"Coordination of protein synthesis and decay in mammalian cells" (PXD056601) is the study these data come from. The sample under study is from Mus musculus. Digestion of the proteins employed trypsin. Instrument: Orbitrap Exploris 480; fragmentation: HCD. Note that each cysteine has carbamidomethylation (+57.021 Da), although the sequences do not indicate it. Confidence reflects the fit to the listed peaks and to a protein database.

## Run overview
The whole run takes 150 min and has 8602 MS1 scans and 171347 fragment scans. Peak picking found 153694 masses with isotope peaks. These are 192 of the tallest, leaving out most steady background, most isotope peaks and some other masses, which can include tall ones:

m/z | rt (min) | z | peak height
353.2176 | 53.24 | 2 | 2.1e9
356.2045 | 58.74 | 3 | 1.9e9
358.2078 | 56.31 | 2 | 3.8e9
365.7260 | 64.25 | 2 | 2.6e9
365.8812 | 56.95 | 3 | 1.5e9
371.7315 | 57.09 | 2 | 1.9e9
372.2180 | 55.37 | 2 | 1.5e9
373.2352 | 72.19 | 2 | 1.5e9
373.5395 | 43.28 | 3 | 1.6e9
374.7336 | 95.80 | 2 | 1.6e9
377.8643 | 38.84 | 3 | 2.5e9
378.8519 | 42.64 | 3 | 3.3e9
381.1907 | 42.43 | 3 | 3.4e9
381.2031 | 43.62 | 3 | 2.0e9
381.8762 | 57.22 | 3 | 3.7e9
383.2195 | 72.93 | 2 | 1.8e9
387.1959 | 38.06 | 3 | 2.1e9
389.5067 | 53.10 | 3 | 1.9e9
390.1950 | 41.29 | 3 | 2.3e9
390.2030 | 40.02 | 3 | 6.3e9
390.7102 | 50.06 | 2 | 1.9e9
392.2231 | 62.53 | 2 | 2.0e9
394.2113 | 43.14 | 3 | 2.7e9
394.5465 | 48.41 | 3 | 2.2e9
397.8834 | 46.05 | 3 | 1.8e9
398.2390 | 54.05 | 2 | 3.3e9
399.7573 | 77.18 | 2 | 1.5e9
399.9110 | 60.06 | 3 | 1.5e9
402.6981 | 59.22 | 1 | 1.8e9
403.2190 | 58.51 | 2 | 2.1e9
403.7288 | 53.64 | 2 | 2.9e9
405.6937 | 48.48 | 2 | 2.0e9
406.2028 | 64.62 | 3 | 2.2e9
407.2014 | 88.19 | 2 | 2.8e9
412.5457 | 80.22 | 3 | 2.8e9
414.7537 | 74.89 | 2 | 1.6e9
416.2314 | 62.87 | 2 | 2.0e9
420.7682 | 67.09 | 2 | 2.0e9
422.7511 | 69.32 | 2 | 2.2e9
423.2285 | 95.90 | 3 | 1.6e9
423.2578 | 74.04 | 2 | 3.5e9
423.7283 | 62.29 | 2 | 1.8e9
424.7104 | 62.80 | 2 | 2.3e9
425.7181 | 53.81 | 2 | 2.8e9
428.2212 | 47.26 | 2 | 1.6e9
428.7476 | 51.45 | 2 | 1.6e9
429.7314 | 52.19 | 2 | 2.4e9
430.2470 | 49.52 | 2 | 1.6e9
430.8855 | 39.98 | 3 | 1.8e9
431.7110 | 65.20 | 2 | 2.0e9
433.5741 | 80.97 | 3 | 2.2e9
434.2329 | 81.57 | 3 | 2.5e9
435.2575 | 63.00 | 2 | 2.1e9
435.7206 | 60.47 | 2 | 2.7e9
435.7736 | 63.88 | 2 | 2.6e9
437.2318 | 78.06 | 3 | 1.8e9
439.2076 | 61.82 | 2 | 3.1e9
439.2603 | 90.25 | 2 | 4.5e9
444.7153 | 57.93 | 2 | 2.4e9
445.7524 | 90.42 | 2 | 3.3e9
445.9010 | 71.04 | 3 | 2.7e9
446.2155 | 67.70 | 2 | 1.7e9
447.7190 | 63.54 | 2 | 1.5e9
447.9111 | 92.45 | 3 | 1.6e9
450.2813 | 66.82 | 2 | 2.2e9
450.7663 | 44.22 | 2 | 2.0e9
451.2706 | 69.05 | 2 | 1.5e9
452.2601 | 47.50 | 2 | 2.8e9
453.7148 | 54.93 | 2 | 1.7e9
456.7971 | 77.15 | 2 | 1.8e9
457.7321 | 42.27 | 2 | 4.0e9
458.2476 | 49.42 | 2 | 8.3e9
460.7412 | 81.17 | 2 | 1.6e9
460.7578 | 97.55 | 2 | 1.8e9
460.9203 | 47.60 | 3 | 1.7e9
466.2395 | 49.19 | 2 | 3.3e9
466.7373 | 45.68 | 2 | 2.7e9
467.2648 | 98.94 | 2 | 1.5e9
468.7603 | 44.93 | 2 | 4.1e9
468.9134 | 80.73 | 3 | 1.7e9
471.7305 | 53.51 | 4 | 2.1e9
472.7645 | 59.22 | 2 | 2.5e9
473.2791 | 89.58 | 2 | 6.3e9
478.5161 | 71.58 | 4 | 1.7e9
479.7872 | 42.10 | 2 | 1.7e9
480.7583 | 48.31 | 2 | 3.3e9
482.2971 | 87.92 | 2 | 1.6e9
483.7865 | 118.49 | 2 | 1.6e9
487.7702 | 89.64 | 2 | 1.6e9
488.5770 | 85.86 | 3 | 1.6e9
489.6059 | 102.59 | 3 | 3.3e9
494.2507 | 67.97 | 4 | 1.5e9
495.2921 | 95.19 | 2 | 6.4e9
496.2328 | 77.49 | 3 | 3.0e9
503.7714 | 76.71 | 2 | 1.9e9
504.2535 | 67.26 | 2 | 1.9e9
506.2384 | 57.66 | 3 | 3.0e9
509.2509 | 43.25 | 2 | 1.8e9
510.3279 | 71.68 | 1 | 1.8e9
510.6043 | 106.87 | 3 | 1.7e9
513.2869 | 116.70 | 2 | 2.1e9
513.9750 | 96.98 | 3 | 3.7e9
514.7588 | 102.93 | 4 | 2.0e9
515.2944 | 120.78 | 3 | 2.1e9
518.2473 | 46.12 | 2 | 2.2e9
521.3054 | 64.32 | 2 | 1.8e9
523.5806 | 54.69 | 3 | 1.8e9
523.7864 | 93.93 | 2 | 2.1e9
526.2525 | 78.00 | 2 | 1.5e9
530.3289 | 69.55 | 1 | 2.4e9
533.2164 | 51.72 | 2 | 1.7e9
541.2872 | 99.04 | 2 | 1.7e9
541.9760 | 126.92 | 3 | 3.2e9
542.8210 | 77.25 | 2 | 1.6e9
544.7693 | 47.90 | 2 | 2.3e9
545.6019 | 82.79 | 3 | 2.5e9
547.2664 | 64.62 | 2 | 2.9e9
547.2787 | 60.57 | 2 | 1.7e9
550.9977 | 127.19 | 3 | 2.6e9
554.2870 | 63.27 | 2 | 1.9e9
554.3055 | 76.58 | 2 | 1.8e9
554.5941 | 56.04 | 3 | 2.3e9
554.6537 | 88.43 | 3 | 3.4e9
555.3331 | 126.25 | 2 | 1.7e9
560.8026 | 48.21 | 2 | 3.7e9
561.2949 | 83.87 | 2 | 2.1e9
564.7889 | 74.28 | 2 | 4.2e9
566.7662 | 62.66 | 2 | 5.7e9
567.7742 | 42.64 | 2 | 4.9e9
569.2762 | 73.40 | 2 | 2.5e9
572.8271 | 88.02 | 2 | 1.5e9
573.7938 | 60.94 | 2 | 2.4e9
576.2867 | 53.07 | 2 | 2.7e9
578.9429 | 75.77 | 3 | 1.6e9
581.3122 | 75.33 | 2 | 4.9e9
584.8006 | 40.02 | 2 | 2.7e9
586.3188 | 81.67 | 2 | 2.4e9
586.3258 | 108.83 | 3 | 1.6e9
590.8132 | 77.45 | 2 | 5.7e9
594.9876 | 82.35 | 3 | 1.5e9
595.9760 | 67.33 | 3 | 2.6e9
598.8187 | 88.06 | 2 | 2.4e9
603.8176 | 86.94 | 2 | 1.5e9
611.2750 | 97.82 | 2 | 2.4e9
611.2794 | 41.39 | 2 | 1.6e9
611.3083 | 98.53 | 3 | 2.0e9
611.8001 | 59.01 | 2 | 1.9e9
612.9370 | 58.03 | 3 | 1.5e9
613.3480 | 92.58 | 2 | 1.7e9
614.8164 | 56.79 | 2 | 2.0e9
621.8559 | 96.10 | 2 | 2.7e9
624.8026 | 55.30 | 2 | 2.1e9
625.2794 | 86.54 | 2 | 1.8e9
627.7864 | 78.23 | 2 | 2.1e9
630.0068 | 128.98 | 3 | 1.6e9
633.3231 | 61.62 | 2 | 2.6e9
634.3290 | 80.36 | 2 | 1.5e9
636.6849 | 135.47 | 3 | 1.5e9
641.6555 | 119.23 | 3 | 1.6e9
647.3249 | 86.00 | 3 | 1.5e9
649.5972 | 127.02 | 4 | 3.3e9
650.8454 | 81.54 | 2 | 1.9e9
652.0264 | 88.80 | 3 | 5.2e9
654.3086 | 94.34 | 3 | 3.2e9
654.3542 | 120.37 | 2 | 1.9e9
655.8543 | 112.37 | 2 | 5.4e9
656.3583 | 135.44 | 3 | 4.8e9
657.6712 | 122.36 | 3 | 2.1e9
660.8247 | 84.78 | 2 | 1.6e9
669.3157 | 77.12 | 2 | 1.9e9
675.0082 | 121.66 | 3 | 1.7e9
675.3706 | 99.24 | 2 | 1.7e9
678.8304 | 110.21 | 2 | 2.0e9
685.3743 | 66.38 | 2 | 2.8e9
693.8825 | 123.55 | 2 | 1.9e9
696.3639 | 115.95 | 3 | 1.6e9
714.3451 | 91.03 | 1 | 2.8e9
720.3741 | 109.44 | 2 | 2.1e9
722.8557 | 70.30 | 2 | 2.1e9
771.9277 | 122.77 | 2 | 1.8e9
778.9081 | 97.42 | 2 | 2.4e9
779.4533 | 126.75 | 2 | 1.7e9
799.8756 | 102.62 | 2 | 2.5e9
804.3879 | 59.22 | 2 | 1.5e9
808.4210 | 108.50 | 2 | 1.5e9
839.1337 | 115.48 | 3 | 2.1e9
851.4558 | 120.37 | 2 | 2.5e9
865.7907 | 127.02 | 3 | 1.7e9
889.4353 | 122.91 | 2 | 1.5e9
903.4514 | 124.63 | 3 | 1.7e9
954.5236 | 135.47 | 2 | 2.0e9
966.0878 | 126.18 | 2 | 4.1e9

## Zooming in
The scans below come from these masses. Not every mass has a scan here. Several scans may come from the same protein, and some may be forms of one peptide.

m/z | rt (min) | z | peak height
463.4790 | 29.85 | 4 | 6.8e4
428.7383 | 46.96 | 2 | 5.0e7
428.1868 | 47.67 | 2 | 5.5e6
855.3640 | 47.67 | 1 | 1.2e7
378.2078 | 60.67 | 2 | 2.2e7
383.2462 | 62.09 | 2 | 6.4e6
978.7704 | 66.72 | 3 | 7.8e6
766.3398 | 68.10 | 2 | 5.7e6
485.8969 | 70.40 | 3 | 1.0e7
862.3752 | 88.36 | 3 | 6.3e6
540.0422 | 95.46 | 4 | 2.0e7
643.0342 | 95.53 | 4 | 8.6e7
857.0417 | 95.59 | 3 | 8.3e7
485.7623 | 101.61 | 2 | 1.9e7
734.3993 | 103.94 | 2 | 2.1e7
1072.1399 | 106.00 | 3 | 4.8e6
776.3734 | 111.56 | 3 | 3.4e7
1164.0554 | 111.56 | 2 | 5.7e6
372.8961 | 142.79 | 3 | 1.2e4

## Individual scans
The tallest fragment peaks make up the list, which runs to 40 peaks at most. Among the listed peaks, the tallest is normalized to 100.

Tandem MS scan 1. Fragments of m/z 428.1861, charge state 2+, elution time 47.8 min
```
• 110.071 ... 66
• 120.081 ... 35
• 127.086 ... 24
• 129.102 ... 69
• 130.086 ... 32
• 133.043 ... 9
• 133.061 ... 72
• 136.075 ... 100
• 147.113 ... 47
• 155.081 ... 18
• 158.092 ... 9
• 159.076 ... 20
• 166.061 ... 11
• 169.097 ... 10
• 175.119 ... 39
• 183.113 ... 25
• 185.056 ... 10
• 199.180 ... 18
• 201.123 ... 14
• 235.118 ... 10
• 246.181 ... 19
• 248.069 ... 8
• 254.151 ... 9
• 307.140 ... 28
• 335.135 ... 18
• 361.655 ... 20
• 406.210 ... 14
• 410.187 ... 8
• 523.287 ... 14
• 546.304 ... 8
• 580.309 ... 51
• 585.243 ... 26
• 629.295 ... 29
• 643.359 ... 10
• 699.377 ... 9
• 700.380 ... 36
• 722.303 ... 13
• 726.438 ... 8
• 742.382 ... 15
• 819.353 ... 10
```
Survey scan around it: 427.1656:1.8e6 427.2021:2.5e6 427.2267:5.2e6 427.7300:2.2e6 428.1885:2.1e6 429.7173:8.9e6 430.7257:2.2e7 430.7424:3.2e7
Peak identities: 147.113 = y1 +K; 246.181 = y2 +V; 523.287 = y5 +GGY; 580.309 = y6 +G; 129.102 = y1-H2O; 130.086 = y1-NH3; 248.069 = a2; 335.135 = int. GGGY; 133.043 = immonium C(cam); 136.075 = immonium Y
Sequences that fit:
  DCGGGYVK | 98%
Protein: Calreticulin (Calr, P14211)

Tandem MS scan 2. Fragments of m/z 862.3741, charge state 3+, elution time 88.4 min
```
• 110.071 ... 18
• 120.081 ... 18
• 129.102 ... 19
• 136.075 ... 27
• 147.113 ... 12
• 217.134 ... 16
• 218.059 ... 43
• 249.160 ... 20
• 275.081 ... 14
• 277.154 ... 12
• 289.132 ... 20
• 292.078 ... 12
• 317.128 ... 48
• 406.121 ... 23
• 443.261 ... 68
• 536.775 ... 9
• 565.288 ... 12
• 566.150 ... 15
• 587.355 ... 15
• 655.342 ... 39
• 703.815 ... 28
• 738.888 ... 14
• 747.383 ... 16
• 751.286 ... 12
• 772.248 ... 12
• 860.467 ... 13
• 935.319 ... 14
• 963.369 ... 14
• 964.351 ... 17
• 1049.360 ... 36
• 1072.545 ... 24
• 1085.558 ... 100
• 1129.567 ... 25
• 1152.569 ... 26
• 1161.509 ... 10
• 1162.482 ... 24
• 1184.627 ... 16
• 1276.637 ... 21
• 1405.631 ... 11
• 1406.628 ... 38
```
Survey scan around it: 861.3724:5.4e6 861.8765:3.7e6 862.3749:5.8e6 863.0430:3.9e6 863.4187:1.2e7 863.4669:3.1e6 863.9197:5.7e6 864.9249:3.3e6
Peak identities: 147.113 = y1 +K; 587.355 = y6; 747.383 = y7 +C; 860.467 = y8 +I; 1072.545 = y10 +PD; 536.775 = y10²⁺; 1129.567 = y11 +G; 565.288 = y11²⁺; 1276.637 = y12 +F; 772.248 = b7; 935.319 = b8 +Y; 1049.360 = b9 +N; 129.102 = y1-H2O; 1161.509 = y21-NH3²⁺; 110.071 = immonium H; 120.081 = immonium F; 136.075 = immonium Y
Sequences that fit:
  DMHGDSEYNIM(+15.99)FGPDICGPGTKK | 90%
Protein: Calreticulin (Calr, P14211)

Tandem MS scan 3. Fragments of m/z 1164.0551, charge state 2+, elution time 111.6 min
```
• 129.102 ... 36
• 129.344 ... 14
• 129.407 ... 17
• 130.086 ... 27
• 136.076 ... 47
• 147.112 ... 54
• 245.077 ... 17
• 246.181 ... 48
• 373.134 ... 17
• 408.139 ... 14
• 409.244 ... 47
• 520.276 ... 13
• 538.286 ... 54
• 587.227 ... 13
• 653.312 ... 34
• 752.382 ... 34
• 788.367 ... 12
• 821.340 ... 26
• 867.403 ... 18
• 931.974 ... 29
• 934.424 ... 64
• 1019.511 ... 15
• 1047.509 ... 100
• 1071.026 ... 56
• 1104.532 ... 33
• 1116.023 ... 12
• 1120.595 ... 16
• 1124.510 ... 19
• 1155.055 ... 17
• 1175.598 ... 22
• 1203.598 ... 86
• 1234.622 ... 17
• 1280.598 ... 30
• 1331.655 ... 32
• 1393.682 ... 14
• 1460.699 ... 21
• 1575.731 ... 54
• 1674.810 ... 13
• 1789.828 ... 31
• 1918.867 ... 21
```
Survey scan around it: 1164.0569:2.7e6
Peak identities: 147.112 = y1 +K; 246.181 = y2 +V; 409.244 = y3 +Y; 538.286 = y4 +E; 653.312 = y5 +D; 752.382 = y6 +V; 867.403 = y7 +D; 1124.510 = y9 +QE; 1280.598 = y11 +GV; 1393.682 = y12 +L; 931.974 = y16²⁺; 1071.026 = y18²⁺ +YD; 821.340 = b7; 934.424 = b8 +L; 1047.509 = b9 +L; 1104.532 = b10 +G; 1203.598 = b11 +V; 1331.655 = b12 +Q; 1460.699 = b13 +E; 1575.731 = b14 +D; 788.367 = b14²⁺; 1789.828 = b16 +VD; 1918.867 = b17 +E; 129.102 = y1-H2O; 130.086 = y1-NH3; 520.276 = y4-H2O; 1019.511 = a9; 1175.598 = a11; 1155.055 = parent-H2O²⁺; 245.077 = int. ED; 373.134 = int. QED; 408.139 = int. DEY; 136.076 = immonium Y
Sequences that fit:
  ADYDREALLGVQEDVDEYVK | 99%
Protein: Reticulocalbin-2 (Rcn2, Q8BP92)

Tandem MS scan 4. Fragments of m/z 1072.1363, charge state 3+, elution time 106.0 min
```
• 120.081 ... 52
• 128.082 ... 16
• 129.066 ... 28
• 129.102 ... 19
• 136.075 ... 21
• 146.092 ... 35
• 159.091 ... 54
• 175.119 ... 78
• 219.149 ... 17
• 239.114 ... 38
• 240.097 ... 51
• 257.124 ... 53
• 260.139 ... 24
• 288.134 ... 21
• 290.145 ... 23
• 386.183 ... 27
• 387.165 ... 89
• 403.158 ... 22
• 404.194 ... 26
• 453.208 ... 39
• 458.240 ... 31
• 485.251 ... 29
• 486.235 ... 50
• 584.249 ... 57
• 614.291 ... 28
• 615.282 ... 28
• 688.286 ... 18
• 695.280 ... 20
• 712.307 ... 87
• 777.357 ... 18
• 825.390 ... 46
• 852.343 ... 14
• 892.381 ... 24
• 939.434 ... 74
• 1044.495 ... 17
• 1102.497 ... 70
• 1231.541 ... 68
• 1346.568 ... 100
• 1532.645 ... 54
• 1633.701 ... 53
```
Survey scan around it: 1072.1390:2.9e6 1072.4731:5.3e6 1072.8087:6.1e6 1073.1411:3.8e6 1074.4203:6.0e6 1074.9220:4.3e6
Peak identities: 175.119 = y1 +R; 290.145 = y2 +D; 453.208 = y3 +Y; 584.249 = y4 +M; 712.307 = y5 +Q; 825.390 = y6 +I; 939.434 = y7 +N; 1102.497 = y8 +Y; 1231.541 = y9 +E; 1346.568 = y10 +D; 1532.645 = y11 +W; 1633.701 = y12 +T; 257.124 = b2 +QQ; 404.194 = b3 +F; 695.280 = y5-NH3; 239.114 = b2-H2O; 240.097 = b2-NH3; 386.183 = b3-H2O; 387.165 = b3-NH3; 485.251 = b4-H2O; 486.235 = b4-NH3; 614.291 = b5-H2O; 615.282 = b5-NH3; 777.357 = b6-H2O; 892.381 = b7-H2O; 129.066 = int. GA; 260.139 = int. TW-CO; 288.134 = int. TW; 403.158 = int. TWD; 458.240 = int. AVTW; 120.081 = immonium F; 136.075 = immonium Y; 159.091 = immonium W
Sequences that fit:
  QQFVEYDKNSDGAVTWDEYNIQMYDR | 99%
Protein: Reticulocalbin-2 (Rcn2, Q8BP92)

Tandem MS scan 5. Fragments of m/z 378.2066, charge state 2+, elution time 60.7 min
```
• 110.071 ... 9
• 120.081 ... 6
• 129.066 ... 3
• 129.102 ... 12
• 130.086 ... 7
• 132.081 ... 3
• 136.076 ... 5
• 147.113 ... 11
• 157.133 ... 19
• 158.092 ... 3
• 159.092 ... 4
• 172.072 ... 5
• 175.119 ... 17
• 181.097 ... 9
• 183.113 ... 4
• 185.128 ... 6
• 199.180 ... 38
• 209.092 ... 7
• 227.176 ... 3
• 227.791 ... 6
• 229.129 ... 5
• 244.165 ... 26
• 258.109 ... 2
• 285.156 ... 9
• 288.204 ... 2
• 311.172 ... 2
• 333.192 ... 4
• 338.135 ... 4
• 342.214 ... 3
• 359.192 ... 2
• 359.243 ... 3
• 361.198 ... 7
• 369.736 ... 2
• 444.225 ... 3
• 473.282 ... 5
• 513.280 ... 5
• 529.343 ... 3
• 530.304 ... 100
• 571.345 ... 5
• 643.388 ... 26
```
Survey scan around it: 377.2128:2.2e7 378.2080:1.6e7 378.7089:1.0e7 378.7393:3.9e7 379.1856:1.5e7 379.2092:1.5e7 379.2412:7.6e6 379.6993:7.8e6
Peak identities: 175.119 = y1 +R; 359.243 = y3 +LA; 529.343 = y5 +GL; 158.092 = y1-NH3; 229.129 = y2-NH3; 342.214 = y3-NH3
Sequences that fit:
  (-17.03)-QDGLLAR | 50%
Protein: Uncharacterized protein (Rgs8, Q9D389), if the peptide is right

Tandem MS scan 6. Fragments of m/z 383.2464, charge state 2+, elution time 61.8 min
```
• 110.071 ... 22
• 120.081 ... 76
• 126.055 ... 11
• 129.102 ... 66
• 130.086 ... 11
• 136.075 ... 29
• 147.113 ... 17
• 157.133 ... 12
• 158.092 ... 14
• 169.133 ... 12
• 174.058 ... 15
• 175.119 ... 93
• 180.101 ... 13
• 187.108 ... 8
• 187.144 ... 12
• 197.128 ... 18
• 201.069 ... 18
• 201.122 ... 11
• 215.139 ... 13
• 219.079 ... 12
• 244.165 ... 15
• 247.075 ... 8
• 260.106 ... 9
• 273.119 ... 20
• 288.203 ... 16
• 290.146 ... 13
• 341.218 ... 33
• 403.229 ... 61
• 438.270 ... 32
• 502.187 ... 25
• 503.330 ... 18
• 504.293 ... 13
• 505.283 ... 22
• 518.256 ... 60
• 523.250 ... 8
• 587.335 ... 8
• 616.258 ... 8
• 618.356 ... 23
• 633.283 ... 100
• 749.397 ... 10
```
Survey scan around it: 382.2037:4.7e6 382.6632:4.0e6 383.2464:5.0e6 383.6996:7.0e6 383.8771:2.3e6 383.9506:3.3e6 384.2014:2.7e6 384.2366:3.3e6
Peak identities: 147.113 = y1 +K; 244.165 = y2 +P; 341.218 = y3 +P; 438.270 = y4 +P; 215.139 = b2 +LT; 129.102 = y1-H2O; 130.086 = y1-NH3; 197.128 = b2-H2O; 187.144 = a2
Sequences that fit:
  LTLPPPK | 99%
Protein: Formin-2 (Fmn2, Q9JL04) (or a close relative)

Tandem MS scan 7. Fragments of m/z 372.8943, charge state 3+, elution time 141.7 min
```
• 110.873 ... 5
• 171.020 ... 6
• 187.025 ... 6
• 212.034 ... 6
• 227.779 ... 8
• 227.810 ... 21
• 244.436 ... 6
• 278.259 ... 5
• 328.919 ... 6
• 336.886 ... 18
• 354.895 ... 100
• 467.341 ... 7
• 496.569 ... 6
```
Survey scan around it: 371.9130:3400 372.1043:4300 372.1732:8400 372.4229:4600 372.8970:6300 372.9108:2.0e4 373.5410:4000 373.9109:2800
Peak identities: 467.341 = b4
Sequences that fit:
  KKPISDTISK | 35%
Protein: Formin-2 (Fmn2, Q9JL04), if the peptide is right

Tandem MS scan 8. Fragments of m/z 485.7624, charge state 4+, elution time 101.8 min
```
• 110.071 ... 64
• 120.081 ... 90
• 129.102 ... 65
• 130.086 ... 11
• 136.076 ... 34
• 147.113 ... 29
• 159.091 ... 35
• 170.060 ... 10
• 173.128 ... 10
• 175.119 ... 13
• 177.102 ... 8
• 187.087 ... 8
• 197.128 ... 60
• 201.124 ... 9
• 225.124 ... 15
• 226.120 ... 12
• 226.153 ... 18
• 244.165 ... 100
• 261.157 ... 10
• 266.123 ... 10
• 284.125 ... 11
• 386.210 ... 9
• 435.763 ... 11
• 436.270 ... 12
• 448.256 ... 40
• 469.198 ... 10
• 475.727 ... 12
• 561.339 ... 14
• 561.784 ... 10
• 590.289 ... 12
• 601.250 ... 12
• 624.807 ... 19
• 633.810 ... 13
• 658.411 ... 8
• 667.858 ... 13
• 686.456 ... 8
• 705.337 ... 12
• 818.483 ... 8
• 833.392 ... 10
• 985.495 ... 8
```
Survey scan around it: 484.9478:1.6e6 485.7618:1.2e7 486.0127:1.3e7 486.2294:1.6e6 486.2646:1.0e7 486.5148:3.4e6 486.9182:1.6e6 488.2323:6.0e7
Peak identities: nothing assigned
Sequences that fit: unidentified

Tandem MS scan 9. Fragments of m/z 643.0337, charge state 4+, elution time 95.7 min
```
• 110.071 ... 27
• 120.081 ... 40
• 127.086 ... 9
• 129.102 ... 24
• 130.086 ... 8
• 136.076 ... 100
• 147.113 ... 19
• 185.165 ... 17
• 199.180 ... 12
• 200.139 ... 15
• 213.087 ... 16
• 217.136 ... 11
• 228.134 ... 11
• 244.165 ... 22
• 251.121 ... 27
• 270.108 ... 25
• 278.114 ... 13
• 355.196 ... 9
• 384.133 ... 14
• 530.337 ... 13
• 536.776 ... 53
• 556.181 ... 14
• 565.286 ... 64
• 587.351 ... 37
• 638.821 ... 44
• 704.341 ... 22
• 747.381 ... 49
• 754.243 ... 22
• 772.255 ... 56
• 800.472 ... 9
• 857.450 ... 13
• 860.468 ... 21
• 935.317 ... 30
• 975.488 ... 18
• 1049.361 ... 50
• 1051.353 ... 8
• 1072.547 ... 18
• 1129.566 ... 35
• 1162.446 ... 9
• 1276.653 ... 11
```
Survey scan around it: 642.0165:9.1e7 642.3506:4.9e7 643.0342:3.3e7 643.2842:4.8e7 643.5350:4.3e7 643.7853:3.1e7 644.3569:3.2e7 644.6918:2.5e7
Relative to scan 2, this peptide measures about 15.99 Da lighter. Shared peaks include scan 2's y1, y6, y7, y8, y10, y10²⁺, y11 and y11²⁺.
Peak identities: 147.113 = y1 +K; 587.351 = y6; 747.381 = y7 +C; 860.468 = y8 +I; 975.488 = y9 +D; 1072.547 = y10 +P; 536.776 = y10²⁺; 1129.566 = y11 +G; 565.286 = y11²⁺; 638.821 = y12²⁺ +F; 704.341 = y13²⁺ +M; 384.133 = b3 +DMH; 556.181 = b5 +GD; 772.255 = b7 +SE; 935.317 = b8 +Y; 1049.361 = b9 +N; 1162.446 = b10 +I; 129.102 = y1-H2O; 130.086 = y1-NH3; 754.243 = b7-H2O; 200.139 = int. NI-CO; 213.087 = int. PD; 228.134 = int. NI; 270.108 = int. GPD; 278.114 = int. YN; 110.071 = immonium H; 120.081 = immonium F; 136.076 = immonium Y
Sequences that fit:
  DMHGDSEYNIMFGPDICGPGTKK | 99%
Protein: Calreticulin (Calr, P14211)

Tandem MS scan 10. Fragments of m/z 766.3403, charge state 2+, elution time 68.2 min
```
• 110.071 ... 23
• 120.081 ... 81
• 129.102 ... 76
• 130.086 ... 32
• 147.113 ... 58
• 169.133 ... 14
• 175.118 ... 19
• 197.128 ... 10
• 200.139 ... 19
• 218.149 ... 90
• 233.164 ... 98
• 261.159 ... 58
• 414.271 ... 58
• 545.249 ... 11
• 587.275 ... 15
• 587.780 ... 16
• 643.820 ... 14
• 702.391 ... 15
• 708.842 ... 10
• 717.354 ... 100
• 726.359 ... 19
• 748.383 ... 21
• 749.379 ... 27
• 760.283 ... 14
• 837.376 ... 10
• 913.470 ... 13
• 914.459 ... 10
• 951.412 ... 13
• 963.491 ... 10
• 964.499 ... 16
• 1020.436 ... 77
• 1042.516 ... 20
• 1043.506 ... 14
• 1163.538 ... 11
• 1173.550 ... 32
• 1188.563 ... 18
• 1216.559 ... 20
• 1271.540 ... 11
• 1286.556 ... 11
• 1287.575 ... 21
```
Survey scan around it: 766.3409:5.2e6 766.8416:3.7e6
Peak identities: 147.113 = y1 +K; 218.149 = y2 +A; 414.271 = y4 +PV; 261.159 = b2 +FL; 837.376 = b6; 951.412 = b7 +N; 129.102 = y1-H2O; 130.086 = y1-NH3; 200.139 = y2-H2O; 913.470 = y8-H3PO4; 1042.516 = y9-H3PO4; 1173.550 = y10-H3PO4; 587.275 = y10-H3PO4²⁺; 643.820 = y11-H3PO4²⁺; 1020.436 = b8-H3PO4; 1216.559 = b10-H3PO4; 233.164 = a2; 717.354 = parent-H3PO4²⁺; 169.133 = int. PV-CO; 197.128 = int. PV; 120.081 = immonium F; 587.780 = y10-H3PO4²⁺ isotope
Sequences that fit:
  FLMECRNS(+79.97)PVAK | 99%
Protein: Eukaryotic translation initiation factor 4E-binding protein 1 (Eif4ebp1, Q60876)

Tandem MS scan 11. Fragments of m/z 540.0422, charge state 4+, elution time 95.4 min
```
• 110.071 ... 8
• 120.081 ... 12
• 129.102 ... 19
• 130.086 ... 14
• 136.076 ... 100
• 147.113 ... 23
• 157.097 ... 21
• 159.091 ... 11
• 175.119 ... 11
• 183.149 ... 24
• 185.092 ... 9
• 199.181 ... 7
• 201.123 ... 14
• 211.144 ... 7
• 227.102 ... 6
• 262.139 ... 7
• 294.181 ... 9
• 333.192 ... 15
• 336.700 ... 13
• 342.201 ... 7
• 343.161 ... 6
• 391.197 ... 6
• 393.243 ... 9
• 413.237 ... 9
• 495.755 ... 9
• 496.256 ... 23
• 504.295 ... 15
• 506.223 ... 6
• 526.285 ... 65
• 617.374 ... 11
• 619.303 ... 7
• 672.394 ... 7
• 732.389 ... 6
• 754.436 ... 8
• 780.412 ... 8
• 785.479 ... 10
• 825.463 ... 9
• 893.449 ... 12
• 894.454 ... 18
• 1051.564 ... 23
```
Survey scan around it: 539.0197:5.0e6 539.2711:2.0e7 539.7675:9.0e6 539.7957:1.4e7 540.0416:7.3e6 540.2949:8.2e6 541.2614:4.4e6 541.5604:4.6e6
Peak identities: nothing assigned
Sequences that fit: unassigned
Several fragments fit a peptide of similar m/z: IIDINYYPIPEAHLSNKR, 4+, precursor 539.79. Ions: 175.119 = y1; 342.201 = b3; 617.374 = y5; 732.389 = b6; 754.436 = y6; 825.463 = y7; 1051.564 = y9

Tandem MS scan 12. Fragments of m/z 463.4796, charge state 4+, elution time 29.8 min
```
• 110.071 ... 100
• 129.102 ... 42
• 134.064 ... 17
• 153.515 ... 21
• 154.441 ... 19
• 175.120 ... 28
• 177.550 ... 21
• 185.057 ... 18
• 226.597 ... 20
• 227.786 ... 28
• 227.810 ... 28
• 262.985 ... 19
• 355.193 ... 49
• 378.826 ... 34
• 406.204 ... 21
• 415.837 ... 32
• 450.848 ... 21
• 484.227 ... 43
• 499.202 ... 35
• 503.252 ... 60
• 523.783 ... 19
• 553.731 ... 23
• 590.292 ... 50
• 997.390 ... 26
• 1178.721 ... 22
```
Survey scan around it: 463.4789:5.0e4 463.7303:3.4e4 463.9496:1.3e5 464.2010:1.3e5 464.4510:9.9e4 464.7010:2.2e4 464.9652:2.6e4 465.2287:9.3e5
Peak identities: nothing assigned
Sequences that fit: unknown

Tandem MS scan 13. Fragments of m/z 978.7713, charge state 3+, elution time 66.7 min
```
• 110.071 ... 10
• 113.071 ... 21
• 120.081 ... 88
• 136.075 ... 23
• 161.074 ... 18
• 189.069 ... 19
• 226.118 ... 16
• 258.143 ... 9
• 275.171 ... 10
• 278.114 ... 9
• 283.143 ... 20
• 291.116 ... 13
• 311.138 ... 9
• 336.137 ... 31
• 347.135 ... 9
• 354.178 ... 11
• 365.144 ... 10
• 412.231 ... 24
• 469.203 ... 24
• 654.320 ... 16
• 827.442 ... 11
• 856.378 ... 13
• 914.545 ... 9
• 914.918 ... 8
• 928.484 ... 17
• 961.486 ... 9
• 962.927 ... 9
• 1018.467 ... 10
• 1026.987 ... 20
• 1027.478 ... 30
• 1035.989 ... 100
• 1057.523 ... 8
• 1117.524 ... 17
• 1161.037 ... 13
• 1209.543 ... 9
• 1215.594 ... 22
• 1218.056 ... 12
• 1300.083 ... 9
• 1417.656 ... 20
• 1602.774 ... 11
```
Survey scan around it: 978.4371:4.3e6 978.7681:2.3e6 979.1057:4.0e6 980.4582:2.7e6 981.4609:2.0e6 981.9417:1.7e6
Peak identities: nothing assigned
Sequences that fit: no confident match

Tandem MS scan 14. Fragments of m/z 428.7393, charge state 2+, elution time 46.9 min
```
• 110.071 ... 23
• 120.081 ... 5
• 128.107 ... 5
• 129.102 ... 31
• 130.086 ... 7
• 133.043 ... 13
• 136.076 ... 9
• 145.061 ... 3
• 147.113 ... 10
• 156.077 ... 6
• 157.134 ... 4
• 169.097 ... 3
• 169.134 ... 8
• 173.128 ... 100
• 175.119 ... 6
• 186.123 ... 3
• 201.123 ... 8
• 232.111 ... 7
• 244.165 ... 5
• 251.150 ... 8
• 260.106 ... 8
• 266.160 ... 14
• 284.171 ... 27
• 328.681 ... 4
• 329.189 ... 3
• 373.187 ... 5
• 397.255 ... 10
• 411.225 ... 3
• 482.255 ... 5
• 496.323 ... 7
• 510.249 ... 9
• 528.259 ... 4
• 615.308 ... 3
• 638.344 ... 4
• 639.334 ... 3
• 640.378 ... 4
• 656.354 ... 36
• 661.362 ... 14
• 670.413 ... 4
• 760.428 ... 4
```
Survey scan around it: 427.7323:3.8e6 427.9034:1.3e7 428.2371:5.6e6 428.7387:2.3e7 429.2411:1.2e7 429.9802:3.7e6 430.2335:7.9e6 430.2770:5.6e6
Peak identities: 147.113 = y1 +K; 284.171 = y2 +H; 397.255 = y3 +I; 496.323 = y4 +V; 656.354 = y5 +C; 328.681 = y5²⁺; 201.123 = b2 +SI; 129.102 = y1-H2O; 130.086 = y1-NH3; 266.160 = y2-H2O; 639.334 = y5-NH3; 173.128 = a2; 232.111 = int. CV-CO; 251.150 = int. IH; 260.106 = int. CV; 373.187 = int. ICV; 510.249 = int. CVIH; 110.071 = immonium H; 133.043 = immonium C(cam)
Sequences that fit:
  SICVIHK | 99%
Protein: Protein misato homolog 1 (Msto1, Q2YDW2)

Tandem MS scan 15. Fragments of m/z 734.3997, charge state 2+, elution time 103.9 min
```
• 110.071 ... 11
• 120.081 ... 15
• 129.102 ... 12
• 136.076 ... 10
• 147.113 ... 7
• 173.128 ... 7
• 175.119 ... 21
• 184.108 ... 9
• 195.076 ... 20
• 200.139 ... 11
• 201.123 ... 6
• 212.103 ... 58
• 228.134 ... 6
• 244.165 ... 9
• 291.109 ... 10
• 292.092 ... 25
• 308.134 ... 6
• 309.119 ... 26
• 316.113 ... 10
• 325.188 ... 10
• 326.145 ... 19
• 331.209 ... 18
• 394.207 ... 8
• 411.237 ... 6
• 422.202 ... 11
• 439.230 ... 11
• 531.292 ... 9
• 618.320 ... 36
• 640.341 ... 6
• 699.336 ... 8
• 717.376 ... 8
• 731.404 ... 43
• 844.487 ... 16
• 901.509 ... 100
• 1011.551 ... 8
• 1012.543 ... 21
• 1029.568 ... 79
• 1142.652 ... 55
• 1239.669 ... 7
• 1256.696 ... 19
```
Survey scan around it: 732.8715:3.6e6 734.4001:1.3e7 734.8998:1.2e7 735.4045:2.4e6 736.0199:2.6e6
Peak identities: 175.119 = y1 +R; 331.209 = y3 +GV; 531.292 = y5 +AE; 618.320 = y6 +S; 731.404 = y7 +L; 844.487 = y8 +L; 901.509 = y9 +G; 1029.568 = y10 +Q; 1142.652 = y11 +L; 1256.696 = y12 +N; 212.103 = b2 +NP; 326.145 = b3 +N; 439.230 = b4 +L; 1011.551 = y10-H2O; 1012.543 = y10-NH3; 1239.669 = y12-NH3; 195.076 = b2-NH3; 308.134 = b3-H2O; 309.119 = b3-NH3; 422.202 = b4-NH3; 184.108 = a2; 411.237 = a4; 173.128 = int. LS-CO; 200.139 = int. NL-CO; 201.123 = int. LS; 228.134 = int. NL; 325.188 = int. PNL
Sequences that fit:
  NPNLQGLLSAEGVR | 99%
Protein: Protein misato homolog 1 (Msto1, Q2YDW2)

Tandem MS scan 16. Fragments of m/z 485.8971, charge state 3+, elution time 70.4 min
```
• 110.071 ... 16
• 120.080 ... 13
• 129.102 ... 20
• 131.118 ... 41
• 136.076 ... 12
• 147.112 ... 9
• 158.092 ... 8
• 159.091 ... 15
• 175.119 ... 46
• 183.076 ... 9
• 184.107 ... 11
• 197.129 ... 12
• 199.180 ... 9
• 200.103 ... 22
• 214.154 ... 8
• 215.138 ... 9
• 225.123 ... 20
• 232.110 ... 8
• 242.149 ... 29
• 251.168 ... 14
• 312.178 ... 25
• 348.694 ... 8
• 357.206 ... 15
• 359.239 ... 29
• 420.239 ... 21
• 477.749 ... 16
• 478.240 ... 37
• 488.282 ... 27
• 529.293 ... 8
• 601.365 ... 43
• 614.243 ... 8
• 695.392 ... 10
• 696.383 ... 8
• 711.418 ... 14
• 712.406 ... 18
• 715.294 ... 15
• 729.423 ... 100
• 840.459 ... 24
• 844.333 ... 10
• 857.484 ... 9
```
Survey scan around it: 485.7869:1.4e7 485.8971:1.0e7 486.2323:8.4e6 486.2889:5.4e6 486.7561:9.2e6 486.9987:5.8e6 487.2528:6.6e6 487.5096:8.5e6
Peak identities: 175.119 = y1 +R; 312.178 = y2 +H; 715.294 = y6; 844.333 = y7 +E; 200.103 = b2 +AQ; 158.092 = y1-NH3; 183.076 = b2-NH3; 110.071 = immonium H; 159.091 = immonium W
Sequences that fit:
  AQIIWECAGDHR | 90%
Protein: Arginine vasopressin-induced protein 1 (Avpi1, Q9D7H4)
Likely co-fragmented peptide: LQQLEALR, 2+, precursor 485.79. Ions: 242.149 = b2; 359.239 = y3; 488.282 = y4; 601.365 = y5; 729.423 = y6; 857.484 = y7

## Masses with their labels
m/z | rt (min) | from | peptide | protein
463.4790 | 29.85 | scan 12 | not assigned | -
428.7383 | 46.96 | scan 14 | SICVIHK | Msto1
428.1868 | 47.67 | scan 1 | DCGGGYVK | Calr
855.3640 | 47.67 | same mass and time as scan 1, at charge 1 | DCGGGYVK | Calr
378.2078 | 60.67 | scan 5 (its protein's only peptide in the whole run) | (-17.03)-QDGLLAR (uncertain) | Rgs8, if the peptide is right (rests on one peptide)
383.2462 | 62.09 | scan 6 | LTLPPPK | Fmn2 (or a close relative)
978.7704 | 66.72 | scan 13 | not assigned | -
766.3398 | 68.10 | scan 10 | FLMECRNS(+79.97)PVAK | Eif4ebp1
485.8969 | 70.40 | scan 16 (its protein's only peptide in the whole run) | AQIIWECAGDHR | Avpi1 (rests on one peptide)
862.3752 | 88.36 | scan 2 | DMHGDSEYNIM(+15.99)FGPDICGPGTKK | Calr
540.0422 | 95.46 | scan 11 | not assigned | -
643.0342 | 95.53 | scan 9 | DMHGDSEYNIMFGPDICGPGTKK | Calr
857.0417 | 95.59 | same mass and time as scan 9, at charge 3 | DMHGDSEYNIMFGPDICGPGTKK | Calr
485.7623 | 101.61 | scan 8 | not assigned | -
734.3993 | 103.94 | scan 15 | NPNLQGLLSAEGVR | Msto1
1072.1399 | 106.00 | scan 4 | QQFVEYDKNSDGAVTWDEYNIQMYDR | Rcn2
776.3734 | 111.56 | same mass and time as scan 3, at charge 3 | ADYDREALLGVQEDVDEYVK | Rcn2
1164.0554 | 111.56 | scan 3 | ADYDREALLGVQEDVDEYVK | Rcn2
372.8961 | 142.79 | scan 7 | KKPISDTISK (only a guess) | Fmn2, if the peptide is right

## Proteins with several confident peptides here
- Scans 1, 2 and 9: 2 peptides of Calreticulin (Calr, P14211). These scans cover residues 104-111 and 121-143 of its 416 residues.
- Scans 3 and 4: 2 peptides of Reticulocalbin-2 (Rcn2, Q8BP92). These scans cover residues 40-59 and 107-132 of its 320 residues.
- Scans 14 and 15: 2 peptides of Protein misato homolog 1 (Msto1, Q2YDW2). These scans cover residues 112-125 and 162-168 of its 556 residues.